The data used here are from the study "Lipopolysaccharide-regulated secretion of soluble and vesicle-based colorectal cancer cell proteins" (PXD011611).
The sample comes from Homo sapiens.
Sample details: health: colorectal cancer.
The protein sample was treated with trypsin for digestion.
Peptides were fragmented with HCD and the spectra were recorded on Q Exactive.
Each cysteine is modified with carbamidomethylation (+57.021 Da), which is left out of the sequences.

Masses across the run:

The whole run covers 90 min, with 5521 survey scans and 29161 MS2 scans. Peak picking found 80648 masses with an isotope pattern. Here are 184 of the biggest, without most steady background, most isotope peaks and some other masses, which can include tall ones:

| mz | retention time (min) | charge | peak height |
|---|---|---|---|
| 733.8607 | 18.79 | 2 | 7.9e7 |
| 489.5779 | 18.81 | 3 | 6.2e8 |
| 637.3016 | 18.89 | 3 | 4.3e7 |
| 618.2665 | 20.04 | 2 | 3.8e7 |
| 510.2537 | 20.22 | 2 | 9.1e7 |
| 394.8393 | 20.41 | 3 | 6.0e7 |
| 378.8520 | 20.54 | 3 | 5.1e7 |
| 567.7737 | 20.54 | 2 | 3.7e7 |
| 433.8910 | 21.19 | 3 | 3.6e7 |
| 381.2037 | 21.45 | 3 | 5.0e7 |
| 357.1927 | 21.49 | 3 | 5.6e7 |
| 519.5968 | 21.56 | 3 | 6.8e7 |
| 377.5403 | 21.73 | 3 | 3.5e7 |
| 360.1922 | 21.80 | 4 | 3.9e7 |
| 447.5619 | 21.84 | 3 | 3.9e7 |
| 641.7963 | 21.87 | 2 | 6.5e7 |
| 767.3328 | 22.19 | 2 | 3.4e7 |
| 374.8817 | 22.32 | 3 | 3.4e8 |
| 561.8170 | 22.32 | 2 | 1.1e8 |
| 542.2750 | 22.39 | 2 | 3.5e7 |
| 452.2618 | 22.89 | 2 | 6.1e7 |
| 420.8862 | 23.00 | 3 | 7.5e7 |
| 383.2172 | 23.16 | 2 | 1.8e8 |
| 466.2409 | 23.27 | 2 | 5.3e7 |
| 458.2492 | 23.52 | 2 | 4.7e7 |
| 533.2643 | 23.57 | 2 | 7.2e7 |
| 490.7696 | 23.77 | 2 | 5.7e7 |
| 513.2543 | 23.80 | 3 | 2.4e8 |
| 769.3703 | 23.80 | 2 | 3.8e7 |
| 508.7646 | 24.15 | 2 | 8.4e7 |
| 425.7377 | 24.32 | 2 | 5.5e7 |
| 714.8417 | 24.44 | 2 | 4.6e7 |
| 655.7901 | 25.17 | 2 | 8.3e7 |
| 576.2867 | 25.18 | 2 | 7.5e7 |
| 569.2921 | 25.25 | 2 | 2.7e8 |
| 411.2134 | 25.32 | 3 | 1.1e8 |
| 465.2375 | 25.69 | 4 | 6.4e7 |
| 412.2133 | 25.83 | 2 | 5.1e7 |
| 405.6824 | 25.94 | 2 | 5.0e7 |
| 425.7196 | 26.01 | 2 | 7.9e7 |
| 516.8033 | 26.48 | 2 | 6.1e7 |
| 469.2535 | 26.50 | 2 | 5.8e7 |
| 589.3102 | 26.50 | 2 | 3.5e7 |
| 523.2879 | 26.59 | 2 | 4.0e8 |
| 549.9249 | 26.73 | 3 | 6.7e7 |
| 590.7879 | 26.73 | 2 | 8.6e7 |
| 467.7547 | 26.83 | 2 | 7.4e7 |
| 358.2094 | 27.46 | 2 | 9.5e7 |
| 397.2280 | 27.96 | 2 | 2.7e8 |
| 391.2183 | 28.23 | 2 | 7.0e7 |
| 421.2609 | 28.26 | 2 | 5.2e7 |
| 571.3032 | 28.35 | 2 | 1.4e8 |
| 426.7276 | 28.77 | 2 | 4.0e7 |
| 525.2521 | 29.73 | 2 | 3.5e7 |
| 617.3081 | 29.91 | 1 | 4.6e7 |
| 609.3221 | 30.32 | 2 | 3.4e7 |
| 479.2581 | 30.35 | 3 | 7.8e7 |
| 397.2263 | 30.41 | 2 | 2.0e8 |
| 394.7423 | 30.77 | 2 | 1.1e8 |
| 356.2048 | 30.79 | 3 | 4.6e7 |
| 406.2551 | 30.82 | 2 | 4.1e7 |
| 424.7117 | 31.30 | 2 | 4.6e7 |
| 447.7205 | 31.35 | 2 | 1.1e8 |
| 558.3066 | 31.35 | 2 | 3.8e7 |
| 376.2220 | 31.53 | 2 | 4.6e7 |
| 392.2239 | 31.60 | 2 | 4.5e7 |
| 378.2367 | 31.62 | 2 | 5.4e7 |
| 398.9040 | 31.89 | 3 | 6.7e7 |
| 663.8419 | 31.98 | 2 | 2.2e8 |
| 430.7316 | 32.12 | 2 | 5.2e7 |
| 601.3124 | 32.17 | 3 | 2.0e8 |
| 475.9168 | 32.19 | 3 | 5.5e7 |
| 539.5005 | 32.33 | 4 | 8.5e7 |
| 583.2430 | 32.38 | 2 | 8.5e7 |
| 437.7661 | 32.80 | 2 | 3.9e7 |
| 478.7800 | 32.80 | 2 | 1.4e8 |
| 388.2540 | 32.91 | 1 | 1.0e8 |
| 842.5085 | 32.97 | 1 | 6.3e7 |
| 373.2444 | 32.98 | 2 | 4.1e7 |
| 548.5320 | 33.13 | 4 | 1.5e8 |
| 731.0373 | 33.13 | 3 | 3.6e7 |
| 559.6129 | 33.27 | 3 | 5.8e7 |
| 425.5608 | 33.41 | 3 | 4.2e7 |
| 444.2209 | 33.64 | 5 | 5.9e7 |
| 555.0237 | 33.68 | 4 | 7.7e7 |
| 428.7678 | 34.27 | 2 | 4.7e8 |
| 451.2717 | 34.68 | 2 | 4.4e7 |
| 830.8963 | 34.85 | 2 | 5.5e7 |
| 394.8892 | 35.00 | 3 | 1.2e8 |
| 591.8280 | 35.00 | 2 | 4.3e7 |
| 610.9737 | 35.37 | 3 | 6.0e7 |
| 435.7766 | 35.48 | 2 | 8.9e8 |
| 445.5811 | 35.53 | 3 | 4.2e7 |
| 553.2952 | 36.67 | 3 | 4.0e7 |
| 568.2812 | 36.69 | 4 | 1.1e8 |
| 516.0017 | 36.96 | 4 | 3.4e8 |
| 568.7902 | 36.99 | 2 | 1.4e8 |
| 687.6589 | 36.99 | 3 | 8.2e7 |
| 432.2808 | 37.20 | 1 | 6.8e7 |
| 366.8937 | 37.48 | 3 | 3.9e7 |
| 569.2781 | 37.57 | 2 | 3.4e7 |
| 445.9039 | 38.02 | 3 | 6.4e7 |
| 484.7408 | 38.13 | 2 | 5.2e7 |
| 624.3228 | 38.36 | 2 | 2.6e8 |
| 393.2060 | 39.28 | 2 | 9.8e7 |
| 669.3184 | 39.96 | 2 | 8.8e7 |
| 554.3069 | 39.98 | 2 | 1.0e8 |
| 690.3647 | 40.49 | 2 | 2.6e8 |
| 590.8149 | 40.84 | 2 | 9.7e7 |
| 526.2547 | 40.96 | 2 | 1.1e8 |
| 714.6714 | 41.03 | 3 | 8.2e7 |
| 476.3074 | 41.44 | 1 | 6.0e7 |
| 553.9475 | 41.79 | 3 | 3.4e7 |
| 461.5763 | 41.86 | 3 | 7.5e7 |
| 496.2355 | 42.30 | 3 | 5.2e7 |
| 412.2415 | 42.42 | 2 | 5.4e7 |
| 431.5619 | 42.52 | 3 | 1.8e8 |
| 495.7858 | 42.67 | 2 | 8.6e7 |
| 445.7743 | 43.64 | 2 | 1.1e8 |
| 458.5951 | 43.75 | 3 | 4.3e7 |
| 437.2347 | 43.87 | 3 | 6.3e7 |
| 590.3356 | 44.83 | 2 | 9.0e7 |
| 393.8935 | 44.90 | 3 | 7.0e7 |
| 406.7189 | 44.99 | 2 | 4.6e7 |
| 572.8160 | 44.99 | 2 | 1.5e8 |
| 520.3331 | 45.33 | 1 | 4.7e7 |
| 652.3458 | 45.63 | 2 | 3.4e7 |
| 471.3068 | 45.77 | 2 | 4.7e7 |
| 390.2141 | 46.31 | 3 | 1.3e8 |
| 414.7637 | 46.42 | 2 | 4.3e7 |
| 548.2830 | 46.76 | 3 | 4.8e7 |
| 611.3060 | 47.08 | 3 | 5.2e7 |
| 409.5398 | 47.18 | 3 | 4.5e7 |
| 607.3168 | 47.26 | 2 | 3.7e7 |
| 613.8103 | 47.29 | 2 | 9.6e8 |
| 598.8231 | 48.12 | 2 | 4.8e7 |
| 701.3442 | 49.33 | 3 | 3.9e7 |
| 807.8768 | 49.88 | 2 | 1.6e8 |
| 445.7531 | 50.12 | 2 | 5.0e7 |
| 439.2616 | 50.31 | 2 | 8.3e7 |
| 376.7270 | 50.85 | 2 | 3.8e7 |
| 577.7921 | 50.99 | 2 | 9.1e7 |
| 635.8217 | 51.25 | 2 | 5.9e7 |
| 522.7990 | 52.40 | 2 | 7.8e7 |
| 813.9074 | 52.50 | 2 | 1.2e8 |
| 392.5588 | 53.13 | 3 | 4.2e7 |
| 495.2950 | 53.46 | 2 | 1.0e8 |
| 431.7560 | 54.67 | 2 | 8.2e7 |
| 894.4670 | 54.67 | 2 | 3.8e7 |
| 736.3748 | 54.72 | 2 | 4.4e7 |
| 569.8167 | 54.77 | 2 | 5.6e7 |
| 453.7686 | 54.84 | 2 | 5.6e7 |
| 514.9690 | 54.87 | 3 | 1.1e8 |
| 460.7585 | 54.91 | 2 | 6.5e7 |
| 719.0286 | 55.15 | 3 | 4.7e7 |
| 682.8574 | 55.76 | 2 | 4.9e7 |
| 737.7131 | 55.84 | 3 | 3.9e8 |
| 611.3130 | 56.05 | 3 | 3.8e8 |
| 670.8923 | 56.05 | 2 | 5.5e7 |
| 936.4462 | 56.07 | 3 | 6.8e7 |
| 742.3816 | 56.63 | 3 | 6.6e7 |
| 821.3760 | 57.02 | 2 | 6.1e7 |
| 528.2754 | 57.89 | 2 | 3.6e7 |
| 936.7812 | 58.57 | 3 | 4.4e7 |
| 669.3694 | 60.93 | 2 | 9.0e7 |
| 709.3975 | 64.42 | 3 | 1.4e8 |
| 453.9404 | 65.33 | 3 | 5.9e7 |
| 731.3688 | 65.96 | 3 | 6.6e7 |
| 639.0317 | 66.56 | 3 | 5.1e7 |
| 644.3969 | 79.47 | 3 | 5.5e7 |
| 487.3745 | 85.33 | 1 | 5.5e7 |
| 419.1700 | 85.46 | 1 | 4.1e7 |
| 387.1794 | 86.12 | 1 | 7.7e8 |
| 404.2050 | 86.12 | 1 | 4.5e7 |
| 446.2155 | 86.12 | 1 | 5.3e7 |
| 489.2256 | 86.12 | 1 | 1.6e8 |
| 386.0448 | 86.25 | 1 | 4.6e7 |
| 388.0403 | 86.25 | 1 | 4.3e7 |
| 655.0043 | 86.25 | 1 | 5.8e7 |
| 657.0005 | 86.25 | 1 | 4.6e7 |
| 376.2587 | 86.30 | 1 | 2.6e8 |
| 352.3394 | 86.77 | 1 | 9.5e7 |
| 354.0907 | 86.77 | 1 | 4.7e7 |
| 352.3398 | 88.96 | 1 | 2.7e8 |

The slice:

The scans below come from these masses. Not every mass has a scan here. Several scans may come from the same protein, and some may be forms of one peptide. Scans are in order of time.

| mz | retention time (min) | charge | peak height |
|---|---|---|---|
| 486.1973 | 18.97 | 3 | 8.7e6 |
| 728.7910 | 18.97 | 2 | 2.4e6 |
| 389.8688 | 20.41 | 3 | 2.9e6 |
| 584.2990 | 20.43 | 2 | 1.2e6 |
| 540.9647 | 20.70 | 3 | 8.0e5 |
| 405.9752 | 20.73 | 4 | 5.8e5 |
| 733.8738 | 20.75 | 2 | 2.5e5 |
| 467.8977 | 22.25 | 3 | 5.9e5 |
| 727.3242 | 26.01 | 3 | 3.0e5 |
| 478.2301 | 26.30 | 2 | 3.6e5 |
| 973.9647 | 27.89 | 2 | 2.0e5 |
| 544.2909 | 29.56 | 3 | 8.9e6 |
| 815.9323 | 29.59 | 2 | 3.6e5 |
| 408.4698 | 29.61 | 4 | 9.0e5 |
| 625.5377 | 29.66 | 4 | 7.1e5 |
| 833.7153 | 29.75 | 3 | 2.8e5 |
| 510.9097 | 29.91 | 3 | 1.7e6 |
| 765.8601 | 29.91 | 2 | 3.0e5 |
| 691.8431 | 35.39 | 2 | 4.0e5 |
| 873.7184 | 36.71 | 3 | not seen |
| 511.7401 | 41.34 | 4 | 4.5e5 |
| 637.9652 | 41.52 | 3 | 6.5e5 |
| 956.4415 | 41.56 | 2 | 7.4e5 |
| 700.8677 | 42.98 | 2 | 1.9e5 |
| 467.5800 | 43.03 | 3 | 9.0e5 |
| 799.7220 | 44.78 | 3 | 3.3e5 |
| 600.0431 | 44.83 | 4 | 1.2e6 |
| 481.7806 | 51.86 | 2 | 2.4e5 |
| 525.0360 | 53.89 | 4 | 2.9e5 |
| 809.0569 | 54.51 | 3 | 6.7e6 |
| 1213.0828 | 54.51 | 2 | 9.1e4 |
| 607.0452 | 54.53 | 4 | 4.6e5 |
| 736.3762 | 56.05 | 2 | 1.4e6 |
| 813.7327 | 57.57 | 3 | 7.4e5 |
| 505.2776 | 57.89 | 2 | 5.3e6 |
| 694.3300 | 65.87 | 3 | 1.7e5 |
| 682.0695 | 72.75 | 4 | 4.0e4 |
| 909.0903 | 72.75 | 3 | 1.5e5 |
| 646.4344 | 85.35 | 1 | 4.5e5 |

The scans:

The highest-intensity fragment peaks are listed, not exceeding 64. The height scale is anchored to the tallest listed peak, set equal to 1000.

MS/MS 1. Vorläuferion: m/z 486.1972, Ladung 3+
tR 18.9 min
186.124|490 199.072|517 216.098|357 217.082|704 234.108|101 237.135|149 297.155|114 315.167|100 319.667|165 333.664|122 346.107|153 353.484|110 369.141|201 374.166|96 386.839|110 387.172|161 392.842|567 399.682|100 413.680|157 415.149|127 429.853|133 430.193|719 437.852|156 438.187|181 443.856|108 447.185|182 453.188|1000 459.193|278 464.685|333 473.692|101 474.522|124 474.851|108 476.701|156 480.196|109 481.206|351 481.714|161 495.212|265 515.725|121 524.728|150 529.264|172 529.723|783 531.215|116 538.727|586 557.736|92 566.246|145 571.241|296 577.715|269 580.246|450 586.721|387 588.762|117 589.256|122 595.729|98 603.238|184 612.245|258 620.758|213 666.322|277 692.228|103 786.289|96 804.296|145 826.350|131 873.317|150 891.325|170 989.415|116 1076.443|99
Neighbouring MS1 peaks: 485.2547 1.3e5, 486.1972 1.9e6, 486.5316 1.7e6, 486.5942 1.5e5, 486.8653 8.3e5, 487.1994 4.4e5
Possible peptides:
1) GKEDVHCYSM[+15.9949]QS [0.99]
From: Insulin-like growth factor-binding protein 3 (IGFBP3, P17936)
Peak identities:
ion	m/z
y2+	234.11
b2+	186.12
b3+	315.17
b4+	430.19
b5+	529.26
b6+	666.32
b6++	333.66
b7+	826.35
b7++	413.68
b8+	989.42
b8++	495.21
b9+	1076.44
b9++	538.73
b10++	612.25
y2-H2O+	216.10
y2-NH3+	217.08
b3-H2O+	297.16
b9-H2O++	529.72
b10-H2O++	603.24
precursor-H2O+++	480.20
int EDVH	481.21

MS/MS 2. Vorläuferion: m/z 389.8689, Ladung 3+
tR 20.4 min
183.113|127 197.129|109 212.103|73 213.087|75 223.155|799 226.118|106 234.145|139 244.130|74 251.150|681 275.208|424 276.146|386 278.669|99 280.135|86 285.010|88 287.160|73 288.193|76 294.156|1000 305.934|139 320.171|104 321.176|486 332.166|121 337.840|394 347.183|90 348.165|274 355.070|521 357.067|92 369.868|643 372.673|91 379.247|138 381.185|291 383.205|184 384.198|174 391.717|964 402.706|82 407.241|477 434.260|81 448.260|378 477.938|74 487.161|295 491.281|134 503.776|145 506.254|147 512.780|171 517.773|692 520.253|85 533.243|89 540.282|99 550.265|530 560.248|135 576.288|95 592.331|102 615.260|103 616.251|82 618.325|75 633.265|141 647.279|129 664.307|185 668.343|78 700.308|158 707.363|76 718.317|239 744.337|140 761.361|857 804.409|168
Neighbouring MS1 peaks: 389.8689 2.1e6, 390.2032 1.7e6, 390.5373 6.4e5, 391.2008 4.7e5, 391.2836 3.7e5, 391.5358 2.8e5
Possible peptides:
1) GVHIPNCDKK [0.99]
From: Insulin-like growth factor-binding protein 3 (IGFBP3, P17936)
Peak identities:
ion	m/z
y2+	275.21
y4+	550.27
y5+	664.31
y6+	761.36
y6++	381.19
y8++	506.25
y8+++	337.84
b3+	294.16
b4+	407.24
y4-NH3+	533.24
y5-NH3+	647.28
y6-NH3+	744.34
y6-NH3++	372.67
b3-H2O+	276.15
a4+	379.25
precursor-NH3+++	384.20
int PNCD	487.16
int PNCDK	615.26
Likely also present: QVHPDTGISSK (3+), giving y2+ 234.15, y3+ 321.18, y4+ 434.26, y5+ 491.28, y6+ 592.33, y8+ 804.41

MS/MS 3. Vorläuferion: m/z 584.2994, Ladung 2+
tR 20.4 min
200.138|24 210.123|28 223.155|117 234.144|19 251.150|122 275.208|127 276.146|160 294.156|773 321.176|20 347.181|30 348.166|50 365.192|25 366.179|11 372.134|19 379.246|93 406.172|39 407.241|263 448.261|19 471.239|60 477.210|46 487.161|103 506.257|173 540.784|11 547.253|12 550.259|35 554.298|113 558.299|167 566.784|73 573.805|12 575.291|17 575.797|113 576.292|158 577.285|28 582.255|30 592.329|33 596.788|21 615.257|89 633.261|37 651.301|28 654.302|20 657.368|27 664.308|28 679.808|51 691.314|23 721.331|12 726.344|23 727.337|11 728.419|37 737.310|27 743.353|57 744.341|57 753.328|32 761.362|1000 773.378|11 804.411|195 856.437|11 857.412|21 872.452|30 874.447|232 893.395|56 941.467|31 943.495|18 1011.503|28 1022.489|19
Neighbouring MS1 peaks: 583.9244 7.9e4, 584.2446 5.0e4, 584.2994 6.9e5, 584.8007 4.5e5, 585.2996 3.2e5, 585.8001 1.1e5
The same neutral mass as scan 2, at another charge and at about the same time. The peaks in common include scan 2's b3+, b4+, y2+, y5+, y6+ and y8++.
Possible peptides:
1) GVHIPNCDKK [0.99]
From: Insulin-like growth factor-binding protein 3 (IGFBP3, P17936)
Peak identities:
ion	m/z
y2+	275.21
y5+	664.31
y6+	761.36
y7+	874.45
y8+	1011.50
y8++	506.26
b3+	294.16
b4+	407.24
b8+	893.40
y6-H2O+	743.35
y6-NH3+	744.34
y7-H2O+	856.44
y7-NH3+	857.41
b3-H2O+	276.15
a4+	379.25
precursor-H2O++	575.29
int HI-CO	223.16
int HI	251.15
int PNC	372.13
int PNCD	487.16
int PNCDK	615.26
Likely also present: QVHPDTGISSK (2+), giving y2+ 234.14, y3+ 321.18, b3+ 365.19, y6+ 592.33, y8+ 804.41, y9+ 941.47, b10+ 1022.49

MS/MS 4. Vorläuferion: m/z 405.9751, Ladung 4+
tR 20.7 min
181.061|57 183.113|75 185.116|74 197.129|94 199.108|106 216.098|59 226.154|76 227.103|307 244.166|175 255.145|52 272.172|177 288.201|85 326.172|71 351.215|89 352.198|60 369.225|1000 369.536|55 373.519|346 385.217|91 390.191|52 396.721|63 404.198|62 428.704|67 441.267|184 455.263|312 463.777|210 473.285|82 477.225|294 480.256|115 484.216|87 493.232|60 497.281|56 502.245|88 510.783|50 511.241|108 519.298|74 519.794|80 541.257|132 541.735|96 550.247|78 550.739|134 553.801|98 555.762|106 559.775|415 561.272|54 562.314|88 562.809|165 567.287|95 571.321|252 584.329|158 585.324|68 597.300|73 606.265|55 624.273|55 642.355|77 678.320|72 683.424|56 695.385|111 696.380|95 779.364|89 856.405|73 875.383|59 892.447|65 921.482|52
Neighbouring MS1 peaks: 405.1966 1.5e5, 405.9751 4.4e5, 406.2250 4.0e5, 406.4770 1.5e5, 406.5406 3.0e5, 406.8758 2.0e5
Possible peptides:
1) RVEAKPEVQSQPPR [0.90]
From: Ras GTPase-activating protein-binding protein 2 (G3BP2, Q9UN86)
Peak identities:
ion	m/z
y2+	272.17
y3+	369.23
y3++	185.12
y4+	497.28
b3+	385.22
b8++	455.26
b9++	519.30
b10++	562.81
y2-NH3+	255.15
y3-H2O+	351.22
y3-NH3+	352.20
y4-NH3+	480.26
y5-NH3+	567.29
b7-H2O++	396.72
b9-NH3++	510.78
b10-H2O++	553.80
int PEV	326.17

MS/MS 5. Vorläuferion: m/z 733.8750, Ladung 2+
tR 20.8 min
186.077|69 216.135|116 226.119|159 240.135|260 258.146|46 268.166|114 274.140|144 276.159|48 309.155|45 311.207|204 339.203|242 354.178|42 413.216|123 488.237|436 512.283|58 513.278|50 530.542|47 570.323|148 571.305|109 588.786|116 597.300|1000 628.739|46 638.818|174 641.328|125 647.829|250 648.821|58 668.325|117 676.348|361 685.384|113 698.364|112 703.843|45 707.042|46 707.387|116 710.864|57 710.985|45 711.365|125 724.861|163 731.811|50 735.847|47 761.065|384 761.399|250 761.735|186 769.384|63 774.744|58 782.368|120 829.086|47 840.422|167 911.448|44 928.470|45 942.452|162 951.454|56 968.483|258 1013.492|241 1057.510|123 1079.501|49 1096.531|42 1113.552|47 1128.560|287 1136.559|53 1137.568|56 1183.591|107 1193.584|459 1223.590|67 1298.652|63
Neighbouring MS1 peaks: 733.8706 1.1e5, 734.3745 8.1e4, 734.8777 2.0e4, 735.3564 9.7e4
Possible peptides:
1) APAVAEENPKESKP [0.99]
From: Insulin-like growth factor-binding protein 6 (IGFBP6, P24592)
Peak identities:
ion	m/z
y6+	685.38
y8+	928.47
y9+	1057.51
y10+	1128.56
y12+	1298.65
y13++	698.36
b3+	240.14
b4+	339.20
b7+	668.33
b8+	782.37
b11+	1136.56
b12+	1223.59
b13++	676.35
y5-H2O+	570.32
y5-NH3+	571.31
y8-NH3+	911.45
y12-NH3++	641.33
a4+	311.21
precursor-H2O++	724.86
int PAV	268.17
b11+ isotope	1137.57

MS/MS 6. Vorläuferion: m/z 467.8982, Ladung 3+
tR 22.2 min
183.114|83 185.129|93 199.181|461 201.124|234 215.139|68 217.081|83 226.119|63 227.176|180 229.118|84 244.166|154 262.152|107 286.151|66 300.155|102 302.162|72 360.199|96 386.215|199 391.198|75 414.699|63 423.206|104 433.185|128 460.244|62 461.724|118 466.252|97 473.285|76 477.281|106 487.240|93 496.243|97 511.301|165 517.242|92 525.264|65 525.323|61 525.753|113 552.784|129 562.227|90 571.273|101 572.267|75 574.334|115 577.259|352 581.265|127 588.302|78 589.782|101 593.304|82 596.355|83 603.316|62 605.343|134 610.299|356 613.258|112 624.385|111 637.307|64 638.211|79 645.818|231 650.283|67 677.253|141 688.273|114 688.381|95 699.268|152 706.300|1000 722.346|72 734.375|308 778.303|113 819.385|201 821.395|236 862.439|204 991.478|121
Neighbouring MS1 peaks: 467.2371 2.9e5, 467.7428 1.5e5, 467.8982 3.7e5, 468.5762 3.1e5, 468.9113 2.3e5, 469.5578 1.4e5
Possible peptides:
1) REM[+15.9949]EDTLNHLK [0.90]
From: Insulin-like growth factor-binding protein 3 (IGFBP3, P17936)
Peak identities:
ion	m/z
y4+	511.30
y5+	624.39
b2+	286.15
b3+	433.19
b4+	562.23
b5+	677.25
b6+	778.30
b5-CH4SO+	613.26

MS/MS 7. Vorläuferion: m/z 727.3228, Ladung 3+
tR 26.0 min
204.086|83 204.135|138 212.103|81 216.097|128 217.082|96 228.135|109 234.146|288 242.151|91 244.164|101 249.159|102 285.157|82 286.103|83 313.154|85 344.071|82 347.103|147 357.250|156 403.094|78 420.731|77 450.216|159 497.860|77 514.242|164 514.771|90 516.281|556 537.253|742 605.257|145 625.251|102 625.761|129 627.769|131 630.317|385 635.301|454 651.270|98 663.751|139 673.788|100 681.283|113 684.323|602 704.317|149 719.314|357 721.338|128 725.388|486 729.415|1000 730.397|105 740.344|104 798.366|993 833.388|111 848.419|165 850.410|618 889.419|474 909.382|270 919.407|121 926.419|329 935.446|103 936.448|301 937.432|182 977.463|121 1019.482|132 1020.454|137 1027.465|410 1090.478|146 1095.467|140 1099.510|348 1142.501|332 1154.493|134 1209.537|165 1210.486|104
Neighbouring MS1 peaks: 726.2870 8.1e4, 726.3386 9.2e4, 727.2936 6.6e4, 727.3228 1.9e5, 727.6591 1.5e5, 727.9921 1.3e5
Possible peptides:
1) KVDYESQSTDTQNFSSESK [0.99]
From: Insulin-like growth factor-binding protein 3 (IGFBP3, P17936)
Peak identities:
ion	m/z
y2+	234.15
y4+	450.22
y5+	537.25
y6+	684.32
y7+	798.37
y8+	926.42
y9+	1027.47
y9++	514.24
y10+	1142.50
y16++	919.41
b5+	635.30
b7+	850.41
b8+	937.43
b11++	627.77
b16++	909.38
b6-H2O+	704.32
b9-H2O+	1020.45
int SQ	216.10
int ES	217.08

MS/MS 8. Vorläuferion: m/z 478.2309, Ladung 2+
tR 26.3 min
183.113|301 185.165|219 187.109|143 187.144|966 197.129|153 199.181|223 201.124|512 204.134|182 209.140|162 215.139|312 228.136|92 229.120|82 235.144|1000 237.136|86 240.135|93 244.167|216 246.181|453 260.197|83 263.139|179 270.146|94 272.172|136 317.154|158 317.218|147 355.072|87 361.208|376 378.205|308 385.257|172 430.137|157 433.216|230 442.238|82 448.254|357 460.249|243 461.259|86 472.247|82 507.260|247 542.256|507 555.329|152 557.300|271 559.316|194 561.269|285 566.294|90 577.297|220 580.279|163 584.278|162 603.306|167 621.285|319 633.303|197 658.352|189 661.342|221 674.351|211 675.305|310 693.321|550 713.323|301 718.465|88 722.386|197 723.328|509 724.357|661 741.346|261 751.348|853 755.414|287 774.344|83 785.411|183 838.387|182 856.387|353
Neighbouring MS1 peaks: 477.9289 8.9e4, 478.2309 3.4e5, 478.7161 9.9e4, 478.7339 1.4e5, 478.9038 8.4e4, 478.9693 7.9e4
Possible peptides:
1) VYNW[+31.9898]DVK [0.90]
From: Prefoldin subunit 3 (VBP1, P61758)
Peak identities:
ion	m/z
y2+	246.18
y3+	361.21
y5+	693.32
y6+	856.39
b2+	263.14
y4-H2O+	561.27
y5-H2O+	675.31
a2+	235.14

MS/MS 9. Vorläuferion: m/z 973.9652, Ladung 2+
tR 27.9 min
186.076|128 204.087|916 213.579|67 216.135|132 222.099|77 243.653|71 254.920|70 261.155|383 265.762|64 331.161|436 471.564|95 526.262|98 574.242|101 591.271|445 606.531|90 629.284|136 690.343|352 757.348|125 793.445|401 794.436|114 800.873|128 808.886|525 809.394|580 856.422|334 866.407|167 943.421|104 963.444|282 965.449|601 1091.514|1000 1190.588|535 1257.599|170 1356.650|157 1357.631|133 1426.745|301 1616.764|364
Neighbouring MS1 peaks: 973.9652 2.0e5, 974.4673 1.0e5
Possible peptides:
1) SKDPNSQVGACIVNSENK [0.99]
From: Deoxycytidylate deaminase (DCTD, P32321)
Peak identities:
ion	m/z
y2+	261.16
y5+	591.27
y6+	690.34
y8+	963.44
y10+	1091.51
y11+	1190.59
y15+	1616.76
y15++	808.89
y16++	866.41
b2+	216.14
b3+	331.16
b6+	629.28
b7+	757.35
b8+	856.42
b12+	1257.60
b13+	1356.65
y5-NH3+	574.24
precursor-NH3++	965.45
int PNSQV	526.26
y15++ isotope	809.39

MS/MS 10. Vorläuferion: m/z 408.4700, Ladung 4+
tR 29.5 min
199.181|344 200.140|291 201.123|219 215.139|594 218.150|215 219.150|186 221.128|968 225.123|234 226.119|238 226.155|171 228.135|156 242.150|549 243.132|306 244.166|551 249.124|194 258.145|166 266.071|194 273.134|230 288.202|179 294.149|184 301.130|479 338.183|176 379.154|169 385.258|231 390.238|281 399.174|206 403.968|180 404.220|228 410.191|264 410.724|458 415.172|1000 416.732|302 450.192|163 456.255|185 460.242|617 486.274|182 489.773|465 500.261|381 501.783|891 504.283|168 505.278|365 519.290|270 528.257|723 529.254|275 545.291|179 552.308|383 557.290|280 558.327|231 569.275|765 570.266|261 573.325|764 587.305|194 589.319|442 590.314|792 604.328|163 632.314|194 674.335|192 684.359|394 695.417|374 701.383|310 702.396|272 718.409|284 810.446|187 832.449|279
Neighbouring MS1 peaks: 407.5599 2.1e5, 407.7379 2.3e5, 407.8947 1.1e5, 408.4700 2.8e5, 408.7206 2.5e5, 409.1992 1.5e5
Possible peptides:
1) HYGGLTGLNKAETAAK [0.99]
From: Phosphoglycerate mutase 1 (PGAM1, P18669) (or a close relative)
Peak identities:
ion	m/z
y2+	218.15
y4+	390.24
y6+	590.31
y7+	718.41
y8+	832.45
y8++	416.73
y10++	501.78
y11++	552.31
b2+	301.13
b4+	415.17
b5+	528.26
y2-H2O+	200.14
y2-NH3+	201.12
y7-NH3+	701.38
a2+	273.13
a5+	500.26
precursor-H2O++++	403.97
int GGL	228.14
precursor-H2O++++ isotope	404.22

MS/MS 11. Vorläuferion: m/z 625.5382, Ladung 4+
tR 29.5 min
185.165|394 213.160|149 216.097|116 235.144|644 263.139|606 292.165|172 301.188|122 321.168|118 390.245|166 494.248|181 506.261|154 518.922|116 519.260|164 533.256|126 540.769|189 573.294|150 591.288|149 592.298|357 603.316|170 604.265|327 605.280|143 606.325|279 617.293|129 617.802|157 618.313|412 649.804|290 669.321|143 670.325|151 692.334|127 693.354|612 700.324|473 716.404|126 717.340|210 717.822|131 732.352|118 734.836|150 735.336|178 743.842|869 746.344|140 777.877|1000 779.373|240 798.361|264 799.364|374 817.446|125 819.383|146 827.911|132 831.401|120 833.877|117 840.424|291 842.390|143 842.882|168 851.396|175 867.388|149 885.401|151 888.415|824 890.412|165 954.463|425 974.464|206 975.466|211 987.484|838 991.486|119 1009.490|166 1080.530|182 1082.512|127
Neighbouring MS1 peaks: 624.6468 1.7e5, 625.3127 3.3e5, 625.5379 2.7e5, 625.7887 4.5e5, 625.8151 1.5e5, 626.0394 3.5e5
Possible peptides:
1) YKVDYESQSTDTQNFSSESKR [0.99]
From: Insulin-like growth factor-binding protein 3 (IGFBP3, P17936)
Peak identities:
ion	m/z
y3+	390.25
y5+	606.33
y6+	693.35
y7+	840.42
y8+	954.46
y9+	1082.51
y10++	592.30
y11++	649.80
y12++	700.32
y13++	743.84
y15++	851.40
y20+++	779.37
b2+	292.17
b4+	506.26
b5+	669.32
b6+	798.36
b7+	885.40
y9-NH3++	533.26
y13-H2O++	734.84
y13-NH3++	735.34
y14-NH3++	799.36
y15-H2O++	842.39
y15-NH3++	842.88
b7-H2O+	867.39

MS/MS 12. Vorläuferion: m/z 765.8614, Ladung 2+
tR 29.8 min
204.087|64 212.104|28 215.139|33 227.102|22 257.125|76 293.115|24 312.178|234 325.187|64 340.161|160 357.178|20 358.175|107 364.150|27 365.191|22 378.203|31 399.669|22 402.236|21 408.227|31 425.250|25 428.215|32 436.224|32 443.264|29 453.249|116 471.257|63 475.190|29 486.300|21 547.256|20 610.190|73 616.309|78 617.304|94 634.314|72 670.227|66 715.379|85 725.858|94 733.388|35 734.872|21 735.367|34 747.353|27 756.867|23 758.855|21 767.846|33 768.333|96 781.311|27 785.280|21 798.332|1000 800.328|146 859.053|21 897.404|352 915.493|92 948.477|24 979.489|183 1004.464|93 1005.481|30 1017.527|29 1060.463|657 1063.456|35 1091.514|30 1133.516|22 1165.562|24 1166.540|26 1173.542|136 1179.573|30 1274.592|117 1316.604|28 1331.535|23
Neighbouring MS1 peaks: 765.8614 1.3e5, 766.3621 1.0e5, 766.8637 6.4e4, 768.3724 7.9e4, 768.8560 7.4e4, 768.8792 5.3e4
Possible peptides:
1) GAQTLYVPNCDHR [0.99]
From: Insulin-like growth factor-binding protein 6 (IGFBP6, P24592)
Peak identities:
ion	m/z
y2+	312.18
y6+	798.33
y6++	399.67
y7+	897.40
y8+	1060.46
y9+	1173.54
y10+	1274.59
b3+	257.13
b4+	358.18
b5+	471.26
b6+	634.31
b7+	733.39
y6-NH3+	781.31
b4-H2O+	340.16
b5-H2O+	453.25
b6-H2O+	616.31
b7-H2O+	715.38
a5+	443.26
int PN	212.10
int TL	215.14
int TLY	378.20

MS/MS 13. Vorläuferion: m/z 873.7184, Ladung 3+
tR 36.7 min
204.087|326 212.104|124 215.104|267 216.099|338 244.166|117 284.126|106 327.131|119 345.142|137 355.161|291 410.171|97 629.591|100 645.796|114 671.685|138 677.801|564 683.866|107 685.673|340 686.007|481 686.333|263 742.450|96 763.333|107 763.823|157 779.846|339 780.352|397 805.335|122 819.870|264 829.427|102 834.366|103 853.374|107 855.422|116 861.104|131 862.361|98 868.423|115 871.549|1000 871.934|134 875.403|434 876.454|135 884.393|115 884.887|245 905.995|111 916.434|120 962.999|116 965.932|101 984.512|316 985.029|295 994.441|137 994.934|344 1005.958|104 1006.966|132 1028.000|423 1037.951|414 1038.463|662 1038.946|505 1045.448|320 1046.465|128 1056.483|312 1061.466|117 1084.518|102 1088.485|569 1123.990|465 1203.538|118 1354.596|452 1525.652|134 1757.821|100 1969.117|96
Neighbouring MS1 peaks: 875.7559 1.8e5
Possible peptides:
1) VDSAATSGYEIGNPPDYRGQSCM[+15.9949]K [0.90]
From: Low molecular weight phosphotyrosine protein phosphatase (ACP1, P24666)
Peak identities:
ion	m/z
y8+	1045.45
y11+	1354.60
y11++	677.80
y13+	1525.65
y13++	763.33
y14++	819.87
y15++	884.39
y16++	965.93
y17++	994.44
y18++	1037.95
y19++	1088.49
y20++	1123.99
b2+	215.10
y15-H2O++	875.40
y18-CH4SO++	1005.96
y19-CH4SO++	1056.48
b3-H2O+	284.13
b4-H2O+	355.16
b9-H2O+	834.37
int DSAA	345.14
int PPDYRG	686.33

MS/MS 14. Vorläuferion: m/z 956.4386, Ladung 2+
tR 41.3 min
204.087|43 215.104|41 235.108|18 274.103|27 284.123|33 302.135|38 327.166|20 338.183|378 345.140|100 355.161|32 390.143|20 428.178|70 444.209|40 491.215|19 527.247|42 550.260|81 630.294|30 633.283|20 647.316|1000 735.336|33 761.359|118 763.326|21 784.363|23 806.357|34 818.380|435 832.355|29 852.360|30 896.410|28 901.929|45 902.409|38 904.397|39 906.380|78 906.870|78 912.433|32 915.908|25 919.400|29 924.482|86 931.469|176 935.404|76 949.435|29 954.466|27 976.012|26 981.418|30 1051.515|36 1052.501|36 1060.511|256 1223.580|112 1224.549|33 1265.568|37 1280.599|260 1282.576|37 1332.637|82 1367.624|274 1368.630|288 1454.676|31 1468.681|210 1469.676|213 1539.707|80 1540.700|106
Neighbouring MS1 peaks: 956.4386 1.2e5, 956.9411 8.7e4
Relative to scan 13, the neutral mass is about 707.27 Da lighter. Shared peaks include that scan's b2+. Moved by the same mass: that scan's y8+ to 338.18 (y2+ here), y11+ to 647.32 (y5+ here), y13+ to 818.38 (y7+ here).
Possible peptides:
1) VDSAATSGYEIGNPPDYR [0.99]
From: Low molecular weight phosphotyrosine protein phosphatase (ACP1, P24666)
Peak identities:
ion	m/z
y2+	338.18
y4+	550.26
y5+	647.32
y6+	761.36
y7+	818.38
y8+	931.47
y9+	1060.51
y10+	1223.58
y11+	1280.60
y12+	1367.62
y13+	1468.68
y14+	1539.71
b2+	215.10
b3+	302.14
b5+	444.21
b10+	981.42
b13+	1265.57
y5-NH3+	630.29
b3-H2O+	284.12
b4-H2O+	355.16
b6-H2O+	527.25
int DSA	274.10
int DSAA	345.14
y12+ isotope	1368.63
y13+ isotope	1469.68
y14+ isotope	1540.70

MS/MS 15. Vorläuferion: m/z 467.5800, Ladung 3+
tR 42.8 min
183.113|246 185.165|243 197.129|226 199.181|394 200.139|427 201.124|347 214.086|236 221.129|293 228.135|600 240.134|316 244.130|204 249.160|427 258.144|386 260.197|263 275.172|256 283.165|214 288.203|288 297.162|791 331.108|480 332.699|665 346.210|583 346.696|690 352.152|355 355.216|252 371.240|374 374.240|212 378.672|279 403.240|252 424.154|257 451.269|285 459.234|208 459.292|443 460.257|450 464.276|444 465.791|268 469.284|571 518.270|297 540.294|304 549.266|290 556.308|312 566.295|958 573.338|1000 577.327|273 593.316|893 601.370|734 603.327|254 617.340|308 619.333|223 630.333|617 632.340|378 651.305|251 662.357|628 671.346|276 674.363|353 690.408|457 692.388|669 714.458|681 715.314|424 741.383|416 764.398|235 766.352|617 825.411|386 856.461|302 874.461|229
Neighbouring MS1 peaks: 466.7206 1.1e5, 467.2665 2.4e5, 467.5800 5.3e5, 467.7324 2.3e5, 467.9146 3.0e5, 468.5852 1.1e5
Possible peptides:
1) YKFM[+15.9949]ELNLAQK [0.90]
From: Prefoldin subunit 3 (VBP1, P61758)
Peak identities:
ion	m/z
y2+	275.17
y3+	346.21
y4+	459.29
y5+	573.34
y10++	619.33
b5+	715.31
y2-NH3+	258.14
y5-NH3+	556.31
b6-CH4SO+	764.40

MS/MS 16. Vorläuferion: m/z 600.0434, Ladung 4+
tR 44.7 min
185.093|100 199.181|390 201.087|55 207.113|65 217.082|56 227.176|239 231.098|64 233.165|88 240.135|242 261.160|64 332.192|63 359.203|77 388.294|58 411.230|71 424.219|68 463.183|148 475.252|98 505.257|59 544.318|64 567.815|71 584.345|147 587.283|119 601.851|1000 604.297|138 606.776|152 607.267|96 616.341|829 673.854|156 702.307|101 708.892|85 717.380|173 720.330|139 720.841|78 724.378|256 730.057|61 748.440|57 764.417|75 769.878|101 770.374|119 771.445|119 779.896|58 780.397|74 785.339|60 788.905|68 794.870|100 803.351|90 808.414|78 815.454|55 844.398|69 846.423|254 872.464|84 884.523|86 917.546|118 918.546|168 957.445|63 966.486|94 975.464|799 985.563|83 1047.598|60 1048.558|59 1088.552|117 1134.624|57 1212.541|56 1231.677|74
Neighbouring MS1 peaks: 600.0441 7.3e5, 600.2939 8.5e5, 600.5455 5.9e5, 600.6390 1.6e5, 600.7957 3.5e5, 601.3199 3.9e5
Possible peptides:
1) EKPSYDTETDPSEGLM[+15.9949]NVLKK [0.99]
From: Calcyclin-binding protein (CACYBP, Q9HB71)
Peak identities:
ion	m/z
y3+	388.29
y6+	748.44
y8+	918.55
y9+	1047.60
y10+	1134.62
y10++	567.82
y11+	1231.68
y11++	616.34
y11+++	411.23
y12++	673.85
y13++	724.38
y14++	788.91
b6+	720.33
y11-CH4SO++	584.35
y14-H2O++	779.90
y14-NH3++	780.40
b2-H2O+	240.14
b4-H2O+	424.22
b5-H2O+	587.28
b6-H2O+	702.31
b7-H2O+	803.35
int PSYD	463.18

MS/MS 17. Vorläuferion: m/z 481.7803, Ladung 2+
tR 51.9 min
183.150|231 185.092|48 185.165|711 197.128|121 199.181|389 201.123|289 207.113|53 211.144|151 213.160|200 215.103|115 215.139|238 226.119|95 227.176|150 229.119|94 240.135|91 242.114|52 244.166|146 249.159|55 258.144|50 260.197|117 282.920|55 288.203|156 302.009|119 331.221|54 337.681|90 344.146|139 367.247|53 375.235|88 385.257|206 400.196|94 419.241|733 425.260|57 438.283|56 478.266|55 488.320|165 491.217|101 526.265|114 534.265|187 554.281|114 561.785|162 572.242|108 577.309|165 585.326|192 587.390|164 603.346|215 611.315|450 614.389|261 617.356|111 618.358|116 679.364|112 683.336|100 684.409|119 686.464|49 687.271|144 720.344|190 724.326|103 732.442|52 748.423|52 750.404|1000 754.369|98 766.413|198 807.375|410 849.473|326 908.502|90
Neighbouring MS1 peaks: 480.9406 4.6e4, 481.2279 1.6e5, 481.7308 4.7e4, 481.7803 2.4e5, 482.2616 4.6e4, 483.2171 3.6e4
Possible peptides:
1) IVAEE[+14.0157]FLK [0.45]
2) IVAE[+14.0157]EFLK [0.45]
From: Actin-related protein 2/3 complex subunit 4 (ARPC4, P59998)
Peak identities for the first candidate:
ion	m/z
y2+	260.20
y5+	679.36
y6+	750.40
y7+	849.47
b2+	213.16
a2+	185.17
int AEE[+14.0157]	344.15
int AEE[+14.0157]F	491.22

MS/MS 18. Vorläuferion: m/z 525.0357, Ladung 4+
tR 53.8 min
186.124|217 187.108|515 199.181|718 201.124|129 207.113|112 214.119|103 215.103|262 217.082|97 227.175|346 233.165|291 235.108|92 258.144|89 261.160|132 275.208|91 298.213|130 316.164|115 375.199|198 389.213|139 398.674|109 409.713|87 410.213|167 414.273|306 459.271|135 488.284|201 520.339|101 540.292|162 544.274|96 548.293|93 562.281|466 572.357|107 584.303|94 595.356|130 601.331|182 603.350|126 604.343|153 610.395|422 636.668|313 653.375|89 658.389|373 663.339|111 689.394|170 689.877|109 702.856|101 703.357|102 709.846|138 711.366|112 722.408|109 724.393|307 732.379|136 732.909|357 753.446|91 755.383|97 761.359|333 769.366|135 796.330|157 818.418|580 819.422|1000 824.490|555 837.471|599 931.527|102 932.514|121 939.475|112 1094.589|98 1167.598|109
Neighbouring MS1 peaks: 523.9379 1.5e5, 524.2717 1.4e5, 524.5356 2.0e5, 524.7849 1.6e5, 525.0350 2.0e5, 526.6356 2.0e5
Possible peptides:
1) FLN[+0.9840]VLSPRGVHIPNCDKK with an M+2 precursor [0.20]
2) FLNVLSPRGVHIPNCDKK with an M+3 precursor [0.10]
3) anything else [0.70]
From: Insulin-like growth factor-binding protein 3 (IGFBP3, P17936), if the peptide is right
Peak identities for the first candidate:
ion	m/z
y2+	275.21
y6+	761.36
y10+	1167.60
y10++	584.30
b2+	261.16
y3-NH3++	187.11
a2+	233.17

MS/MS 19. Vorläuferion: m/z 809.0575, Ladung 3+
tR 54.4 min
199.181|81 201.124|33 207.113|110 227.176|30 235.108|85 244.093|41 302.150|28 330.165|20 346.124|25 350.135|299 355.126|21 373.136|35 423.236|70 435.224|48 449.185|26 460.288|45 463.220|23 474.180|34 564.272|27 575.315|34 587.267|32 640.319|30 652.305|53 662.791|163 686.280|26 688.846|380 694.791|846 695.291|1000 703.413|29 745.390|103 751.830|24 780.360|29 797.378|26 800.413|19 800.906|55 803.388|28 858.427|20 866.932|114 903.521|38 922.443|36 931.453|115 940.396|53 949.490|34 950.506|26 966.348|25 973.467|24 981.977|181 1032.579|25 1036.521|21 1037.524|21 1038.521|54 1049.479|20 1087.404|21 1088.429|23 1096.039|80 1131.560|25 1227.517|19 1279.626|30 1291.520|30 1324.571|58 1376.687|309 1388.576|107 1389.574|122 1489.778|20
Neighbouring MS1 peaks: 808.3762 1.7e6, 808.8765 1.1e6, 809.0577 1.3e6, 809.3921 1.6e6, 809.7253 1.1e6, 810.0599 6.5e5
Possible peptides:
1) YADLTEDQLPSCESLKDTIAR [0.99]
From: Phosphoglycerate mutase 1 (PGAM1, P18669)
Peak identities:
ion	m/z
y4+	460.29
y5+	575.32
y6+	703.41
y8+	903.52
y9+	1032.58
y11+	1279.63
y11++	640.32
y12+	1376.69
y12++	688.85
y13+	1489.78
y13++	745.39
y15++	866.93
y16++	931.45
y17++	981.98
y18++	1038.52
y19++	1096.04
y20++	1131.56
b2+	235.11
b3+	350.14
b4+	463.22
b5+	564.27
b9+	1049.48
y14-H2O++	800.41
y14-NH3++	800.91
y15-NH3++	858.43
y16-H2O++	922.44
y17-NH3++	973.47
a2+	207.11
a4+	435.22
precursor-NH3+++	803.39
int SL	201.12
int DQ	244.09
int DLT	330.17
int TED	346.12
int EDQ-H2O	355.13
int EDQ	373.14
int TEDQ	474.18
Likely also present: IIPGFM[+15.9949]CQGGDFTR (2+), giving b2+ 227.18, y3+ 423.24, y6+ 652.31, y7+ 780.36, y8+ 940.40, y11+ 1291.52, y12+ 1388.58

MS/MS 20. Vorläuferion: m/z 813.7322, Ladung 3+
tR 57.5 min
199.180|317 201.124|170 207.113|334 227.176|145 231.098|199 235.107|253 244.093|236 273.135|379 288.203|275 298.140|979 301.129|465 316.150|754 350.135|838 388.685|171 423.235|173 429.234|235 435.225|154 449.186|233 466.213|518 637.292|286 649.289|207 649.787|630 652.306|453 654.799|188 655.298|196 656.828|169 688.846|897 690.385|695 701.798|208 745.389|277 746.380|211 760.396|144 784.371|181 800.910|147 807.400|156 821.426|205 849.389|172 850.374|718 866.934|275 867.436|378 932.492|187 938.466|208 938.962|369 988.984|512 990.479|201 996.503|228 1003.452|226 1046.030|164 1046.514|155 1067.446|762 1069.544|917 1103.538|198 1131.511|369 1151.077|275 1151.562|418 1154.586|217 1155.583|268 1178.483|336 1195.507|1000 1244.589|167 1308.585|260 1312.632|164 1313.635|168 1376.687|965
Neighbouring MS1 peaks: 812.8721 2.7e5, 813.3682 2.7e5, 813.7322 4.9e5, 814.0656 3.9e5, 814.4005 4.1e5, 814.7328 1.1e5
Possible peptides:
1) YADLTE[+14.0157]DQLPSCESLKDTIAR [0.40]
2) anything else [0.60]
From: Phosphoglycerate mutase 1 (PGAM1, P18669), if the peptide is right
Peak identities:
ion	m/z
y12+	1376.69
y12++	688.85
y13++	745.39
y15++	866.93
y16++	938.47
y17++	988.98
b2+	235.11
b3+	350.14
y14-NH3++	800.91
a2+	207.11
y15++ isotope	867.44
y16++ isotope	938.96

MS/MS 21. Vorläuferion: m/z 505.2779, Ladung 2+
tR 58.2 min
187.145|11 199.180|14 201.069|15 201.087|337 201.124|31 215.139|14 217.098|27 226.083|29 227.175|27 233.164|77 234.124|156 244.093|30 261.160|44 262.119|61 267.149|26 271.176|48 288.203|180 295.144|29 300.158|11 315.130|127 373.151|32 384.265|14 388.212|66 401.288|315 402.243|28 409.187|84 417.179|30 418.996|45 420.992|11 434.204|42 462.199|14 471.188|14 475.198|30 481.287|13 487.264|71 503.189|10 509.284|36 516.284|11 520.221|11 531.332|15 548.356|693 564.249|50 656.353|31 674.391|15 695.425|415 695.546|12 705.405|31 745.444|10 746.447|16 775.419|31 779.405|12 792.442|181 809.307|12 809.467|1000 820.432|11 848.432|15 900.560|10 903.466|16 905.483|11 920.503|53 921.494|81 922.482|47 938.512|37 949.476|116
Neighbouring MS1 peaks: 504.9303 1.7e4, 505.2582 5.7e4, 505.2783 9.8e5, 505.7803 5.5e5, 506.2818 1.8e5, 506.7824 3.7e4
Possible peptides:
1) AENFFILR [0.99]
From: Actin-related protein 2/3 complex subunit 4 (ARPC4, P59998)
Peak identities:
ion	m/z
y2+	288.20
y3+	401.29
y4+	548.36
y5+	695.43
y6+	809.47
y7+	938.51
b2+	201.09
b3+	315.13
b4+	462.20
y2-NH3+	271.18
y3-NH3+	384.27
y4-NH3+	531.33
y6-NH3+	792.44
y7-H2O+	920.50
a4+	434.20
int IL-CO	199.18
int EN-H2O	226.08
int IL	227.18
int FI-CO	233.16
int NF-CO	234.12
int EN	244.09
int FI	261.16
int NF	262.12
int FF-CO	267.15
int FF	295.14
int NFF	409.19

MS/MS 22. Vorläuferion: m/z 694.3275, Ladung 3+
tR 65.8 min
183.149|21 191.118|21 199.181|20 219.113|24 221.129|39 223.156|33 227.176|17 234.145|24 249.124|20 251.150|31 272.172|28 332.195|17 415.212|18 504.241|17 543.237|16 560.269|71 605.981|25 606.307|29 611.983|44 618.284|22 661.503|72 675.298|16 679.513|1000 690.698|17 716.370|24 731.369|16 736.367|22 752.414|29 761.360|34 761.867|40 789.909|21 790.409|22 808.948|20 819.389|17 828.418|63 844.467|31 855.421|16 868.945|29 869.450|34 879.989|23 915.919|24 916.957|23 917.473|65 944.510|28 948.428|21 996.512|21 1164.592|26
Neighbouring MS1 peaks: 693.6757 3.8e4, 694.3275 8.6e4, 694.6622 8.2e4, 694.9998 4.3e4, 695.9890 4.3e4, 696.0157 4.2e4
Possible peptides:
1) HLNE[+14.0157]IDLFHCIDPNDSK [0.35]
2) HLNEID[+14.0157]LFHCIDPNDSK [0.05]
3) anything else [0.60]
From: Prostaglandin E synthase 3 (PTGES3, Q15185), if the peptide is right
Peak identities for the first candidate:
ion	m/z
y2+	234.15
y5+	560.27
y6+	675.30
y9++	543.24
y15++	915.92
b2+	251.15
b6+	736.37
b8+	996.51
b12++	761.36
a2+	223.16
b12++ isotope	761.87

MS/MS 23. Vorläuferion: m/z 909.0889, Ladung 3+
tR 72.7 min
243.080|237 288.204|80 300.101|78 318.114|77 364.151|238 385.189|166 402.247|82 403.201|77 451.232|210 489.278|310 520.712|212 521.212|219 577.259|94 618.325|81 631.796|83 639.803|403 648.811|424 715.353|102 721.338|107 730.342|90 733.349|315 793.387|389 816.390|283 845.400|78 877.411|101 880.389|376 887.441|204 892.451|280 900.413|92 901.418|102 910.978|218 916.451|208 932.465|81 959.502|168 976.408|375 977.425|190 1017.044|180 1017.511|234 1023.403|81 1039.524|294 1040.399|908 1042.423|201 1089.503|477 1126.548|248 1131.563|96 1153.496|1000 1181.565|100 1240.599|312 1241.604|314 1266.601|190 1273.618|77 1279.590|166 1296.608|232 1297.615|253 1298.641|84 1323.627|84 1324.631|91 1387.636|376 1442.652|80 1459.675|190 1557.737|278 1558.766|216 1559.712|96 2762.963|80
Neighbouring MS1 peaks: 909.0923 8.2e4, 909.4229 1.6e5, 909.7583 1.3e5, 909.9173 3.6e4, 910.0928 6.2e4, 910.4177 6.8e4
Possible peptides:
1) QITKEDFATFDYILCM[+15.9949]DESNLR [0.99]
From: Low molecular weight phosphotyrosine protein phosphatase (ACP1, P24666)
Peak identities:
ion	m/z
y2+	288.20
y3+	402.25
y4+	489.28
y5+	618.33
y6+	733.35
y7+	880.39
y8+	1040.40
y8++	520.71
y9+	1153.50
y9++	577.26
y10+	1266.60
b6+	715.35
b10+	1181.57
b11+	1296.61
b11++	648.81
b12+	1459.68
b12++	730.34
y7-CH4SO+	816.39
y8-NH3+	1023.40
y9-CH4SO+	1089.50
b7-NH3+	845.40
b8-NH3+	916.45
b11-NH3+	1279.59
b11-H2O++	639.80
b12-NH3+	1442.65
b12-H2O++	721.34
int TFD	364.15
y8++ isotope	521.21
b11+ isotope	1297.62

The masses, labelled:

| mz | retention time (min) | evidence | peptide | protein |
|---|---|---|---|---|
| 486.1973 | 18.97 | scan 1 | GKEDVHCYSM[+15.9949]QS | IGFBP3 |
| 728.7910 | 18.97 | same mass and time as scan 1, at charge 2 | GKEDVHCYSM[+15.9949]QS | IGFBP3 |
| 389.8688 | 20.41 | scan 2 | GVHIPNCDKK | IGFBP3 |
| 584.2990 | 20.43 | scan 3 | GVHIPNCDKK | IGFBP3 |
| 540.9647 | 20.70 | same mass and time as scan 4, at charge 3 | RVEAKPEVQSQPPR | G3BP2 |
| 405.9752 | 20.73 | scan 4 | RVEAKPEVQSQPPR | G3BP2 |
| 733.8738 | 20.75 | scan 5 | APAVAEENPKESKP | IGFBP6 |
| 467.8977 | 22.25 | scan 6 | REM[+15.9949]EDTLNHLK | IGFBP3 |
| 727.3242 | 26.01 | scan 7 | KVDYESQSTDTQNFSSESK | IGFBP3 |
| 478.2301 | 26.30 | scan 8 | VYNW[+31.9898]DVK | VBP1 |
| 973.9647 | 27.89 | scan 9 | SKDPNSQVGACIVNSENK | DCTD |
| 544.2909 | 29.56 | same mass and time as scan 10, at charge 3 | HYGGLTGLNKAETAAK | PGAM1 (or a close relative) |
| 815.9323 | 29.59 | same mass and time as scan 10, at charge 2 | HYGGLTGLNKAETAAK | PGAM1 (or a close relative) |
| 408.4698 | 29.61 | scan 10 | HYGGLTGLNKAETAAK | PGAM1 (or a close relative) |
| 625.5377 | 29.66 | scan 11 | YKVDYESQSTDTQNFSSESKR | IGFBP3 |
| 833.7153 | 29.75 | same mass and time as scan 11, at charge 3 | YKVDYESQSTDTQNFSSESKR | IGFBP3 |
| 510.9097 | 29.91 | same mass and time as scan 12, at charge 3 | GAQTLYVPNCDHR | IGFBP6 |
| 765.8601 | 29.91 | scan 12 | GAQTLYVPNCDHR | IGFBP6 |
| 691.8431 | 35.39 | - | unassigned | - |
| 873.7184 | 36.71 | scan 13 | VDSAATSGYEIGNPPDYRGQSCM[+15.9949]K | ACP1 |
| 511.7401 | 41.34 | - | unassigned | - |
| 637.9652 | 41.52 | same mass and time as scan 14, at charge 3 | VDSAATSGYEIGNPPDYR | ACP1 |
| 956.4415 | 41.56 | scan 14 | VDSAATSGYEIGNPPDYR | ACP1 |
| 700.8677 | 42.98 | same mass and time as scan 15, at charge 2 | YKFM[+15.9949]ELNLAQK | VBP1 |
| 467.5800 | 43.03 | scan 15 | YKFM[+15.9949]ELNLAQK | VBP1 |
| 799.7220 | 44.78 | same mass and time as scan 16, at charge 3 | EKPSYDTETDPSEGLM[+15.9949]NVLKK | CACYBP |
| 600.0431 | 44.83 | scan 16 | EKPSYDTETDPSEGLM[+15.9949]NVLKK | CACYBP |
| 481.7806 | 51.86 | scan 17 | IVAEE[+14.0157]FLK (site uncertain) | ARPC4 |
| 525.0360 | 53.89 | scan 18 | FLN[+0.9840]VLSPRGVHIPNCDKK with an M+2 precursor (only a guess) | IGFBP3, if the peptide is right |
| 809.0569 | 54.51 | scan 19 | YADLTEDQLPSCESLKDTIAR | PGAM1 |
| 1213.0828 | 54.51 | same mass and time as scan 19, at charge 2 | YADLTEDQLPSCESLKDTIAR | PGAM1 |
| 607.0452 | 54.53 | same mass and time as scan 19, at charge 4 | YADLTEDQLPSCESLKDTIAR | PGAM1 |
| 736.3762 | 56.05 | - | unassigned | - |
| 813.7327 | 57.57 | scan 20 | YADLTE[+14.0157]DQLPSCESLKDTIAR (only a guess) | PGAM1, if the peptide is right |
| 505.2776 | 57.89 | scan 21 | AENFFILR | ARPC4 |
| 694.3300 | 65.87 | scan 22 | HLNE[+14.0157]IDLFHCIDPNDSK (only a guess) | PTGES3, if the peptide is right |
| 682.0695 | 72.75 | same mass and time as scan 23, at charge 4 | QITKEDFATFDYILCM[+15.9949]DESNLR | ACP1 |
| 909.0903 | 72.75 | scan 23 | QITKEDFATFDYILCM[+15.9949]DESNLR | ACP1 |
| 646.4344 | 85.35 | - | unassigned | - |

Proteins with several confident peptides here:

- Scans 1, 2, 3, 6, 7 and 11: 5 peptides of Insulin-like growth factor-binding protein 3 (IGFBP3, P17936). These scans cover residues 186-206, 215-225, 234-243 and 279-290 of its 291 residues. Scan 18 may belong here too.
- Scans 5 and 12: 2 peptides of Insulin-like growth factor-binding protein 6 (IGFBP6, P24592). These scans cover residues 109-122 and 181-193 of its 240 residues.
- Scans 8 and 15: 2 peptides of Prefoldin subunit 3 (VBP1, P61758). These scans cover residues 60-70 and 179-185 of its 197 residues.
- Scans 10 and 19: 2 peptides of Phosphoglycerate mutase 1 (PGAM1, P18669). These scans cover residues 91-106 and 142-162 of its 254 residues. 1 of the peptides could also come from a close relative. Scan 20 may belong here too.
- Scans 13, 14 and 23: 3 peptides of Low molecular weight phosphotyrosine protein phosphatase (ACP1, P24666). These scans cover residues 42-65 and 77-98 of its 158 residues.
- Scans 17 and 21: 2 peptides of Actin-related protein 2/3 complex subunit 4 (ARPC4, P59998). These scans cover residues 98-105 and 159-166 of its 168 residues.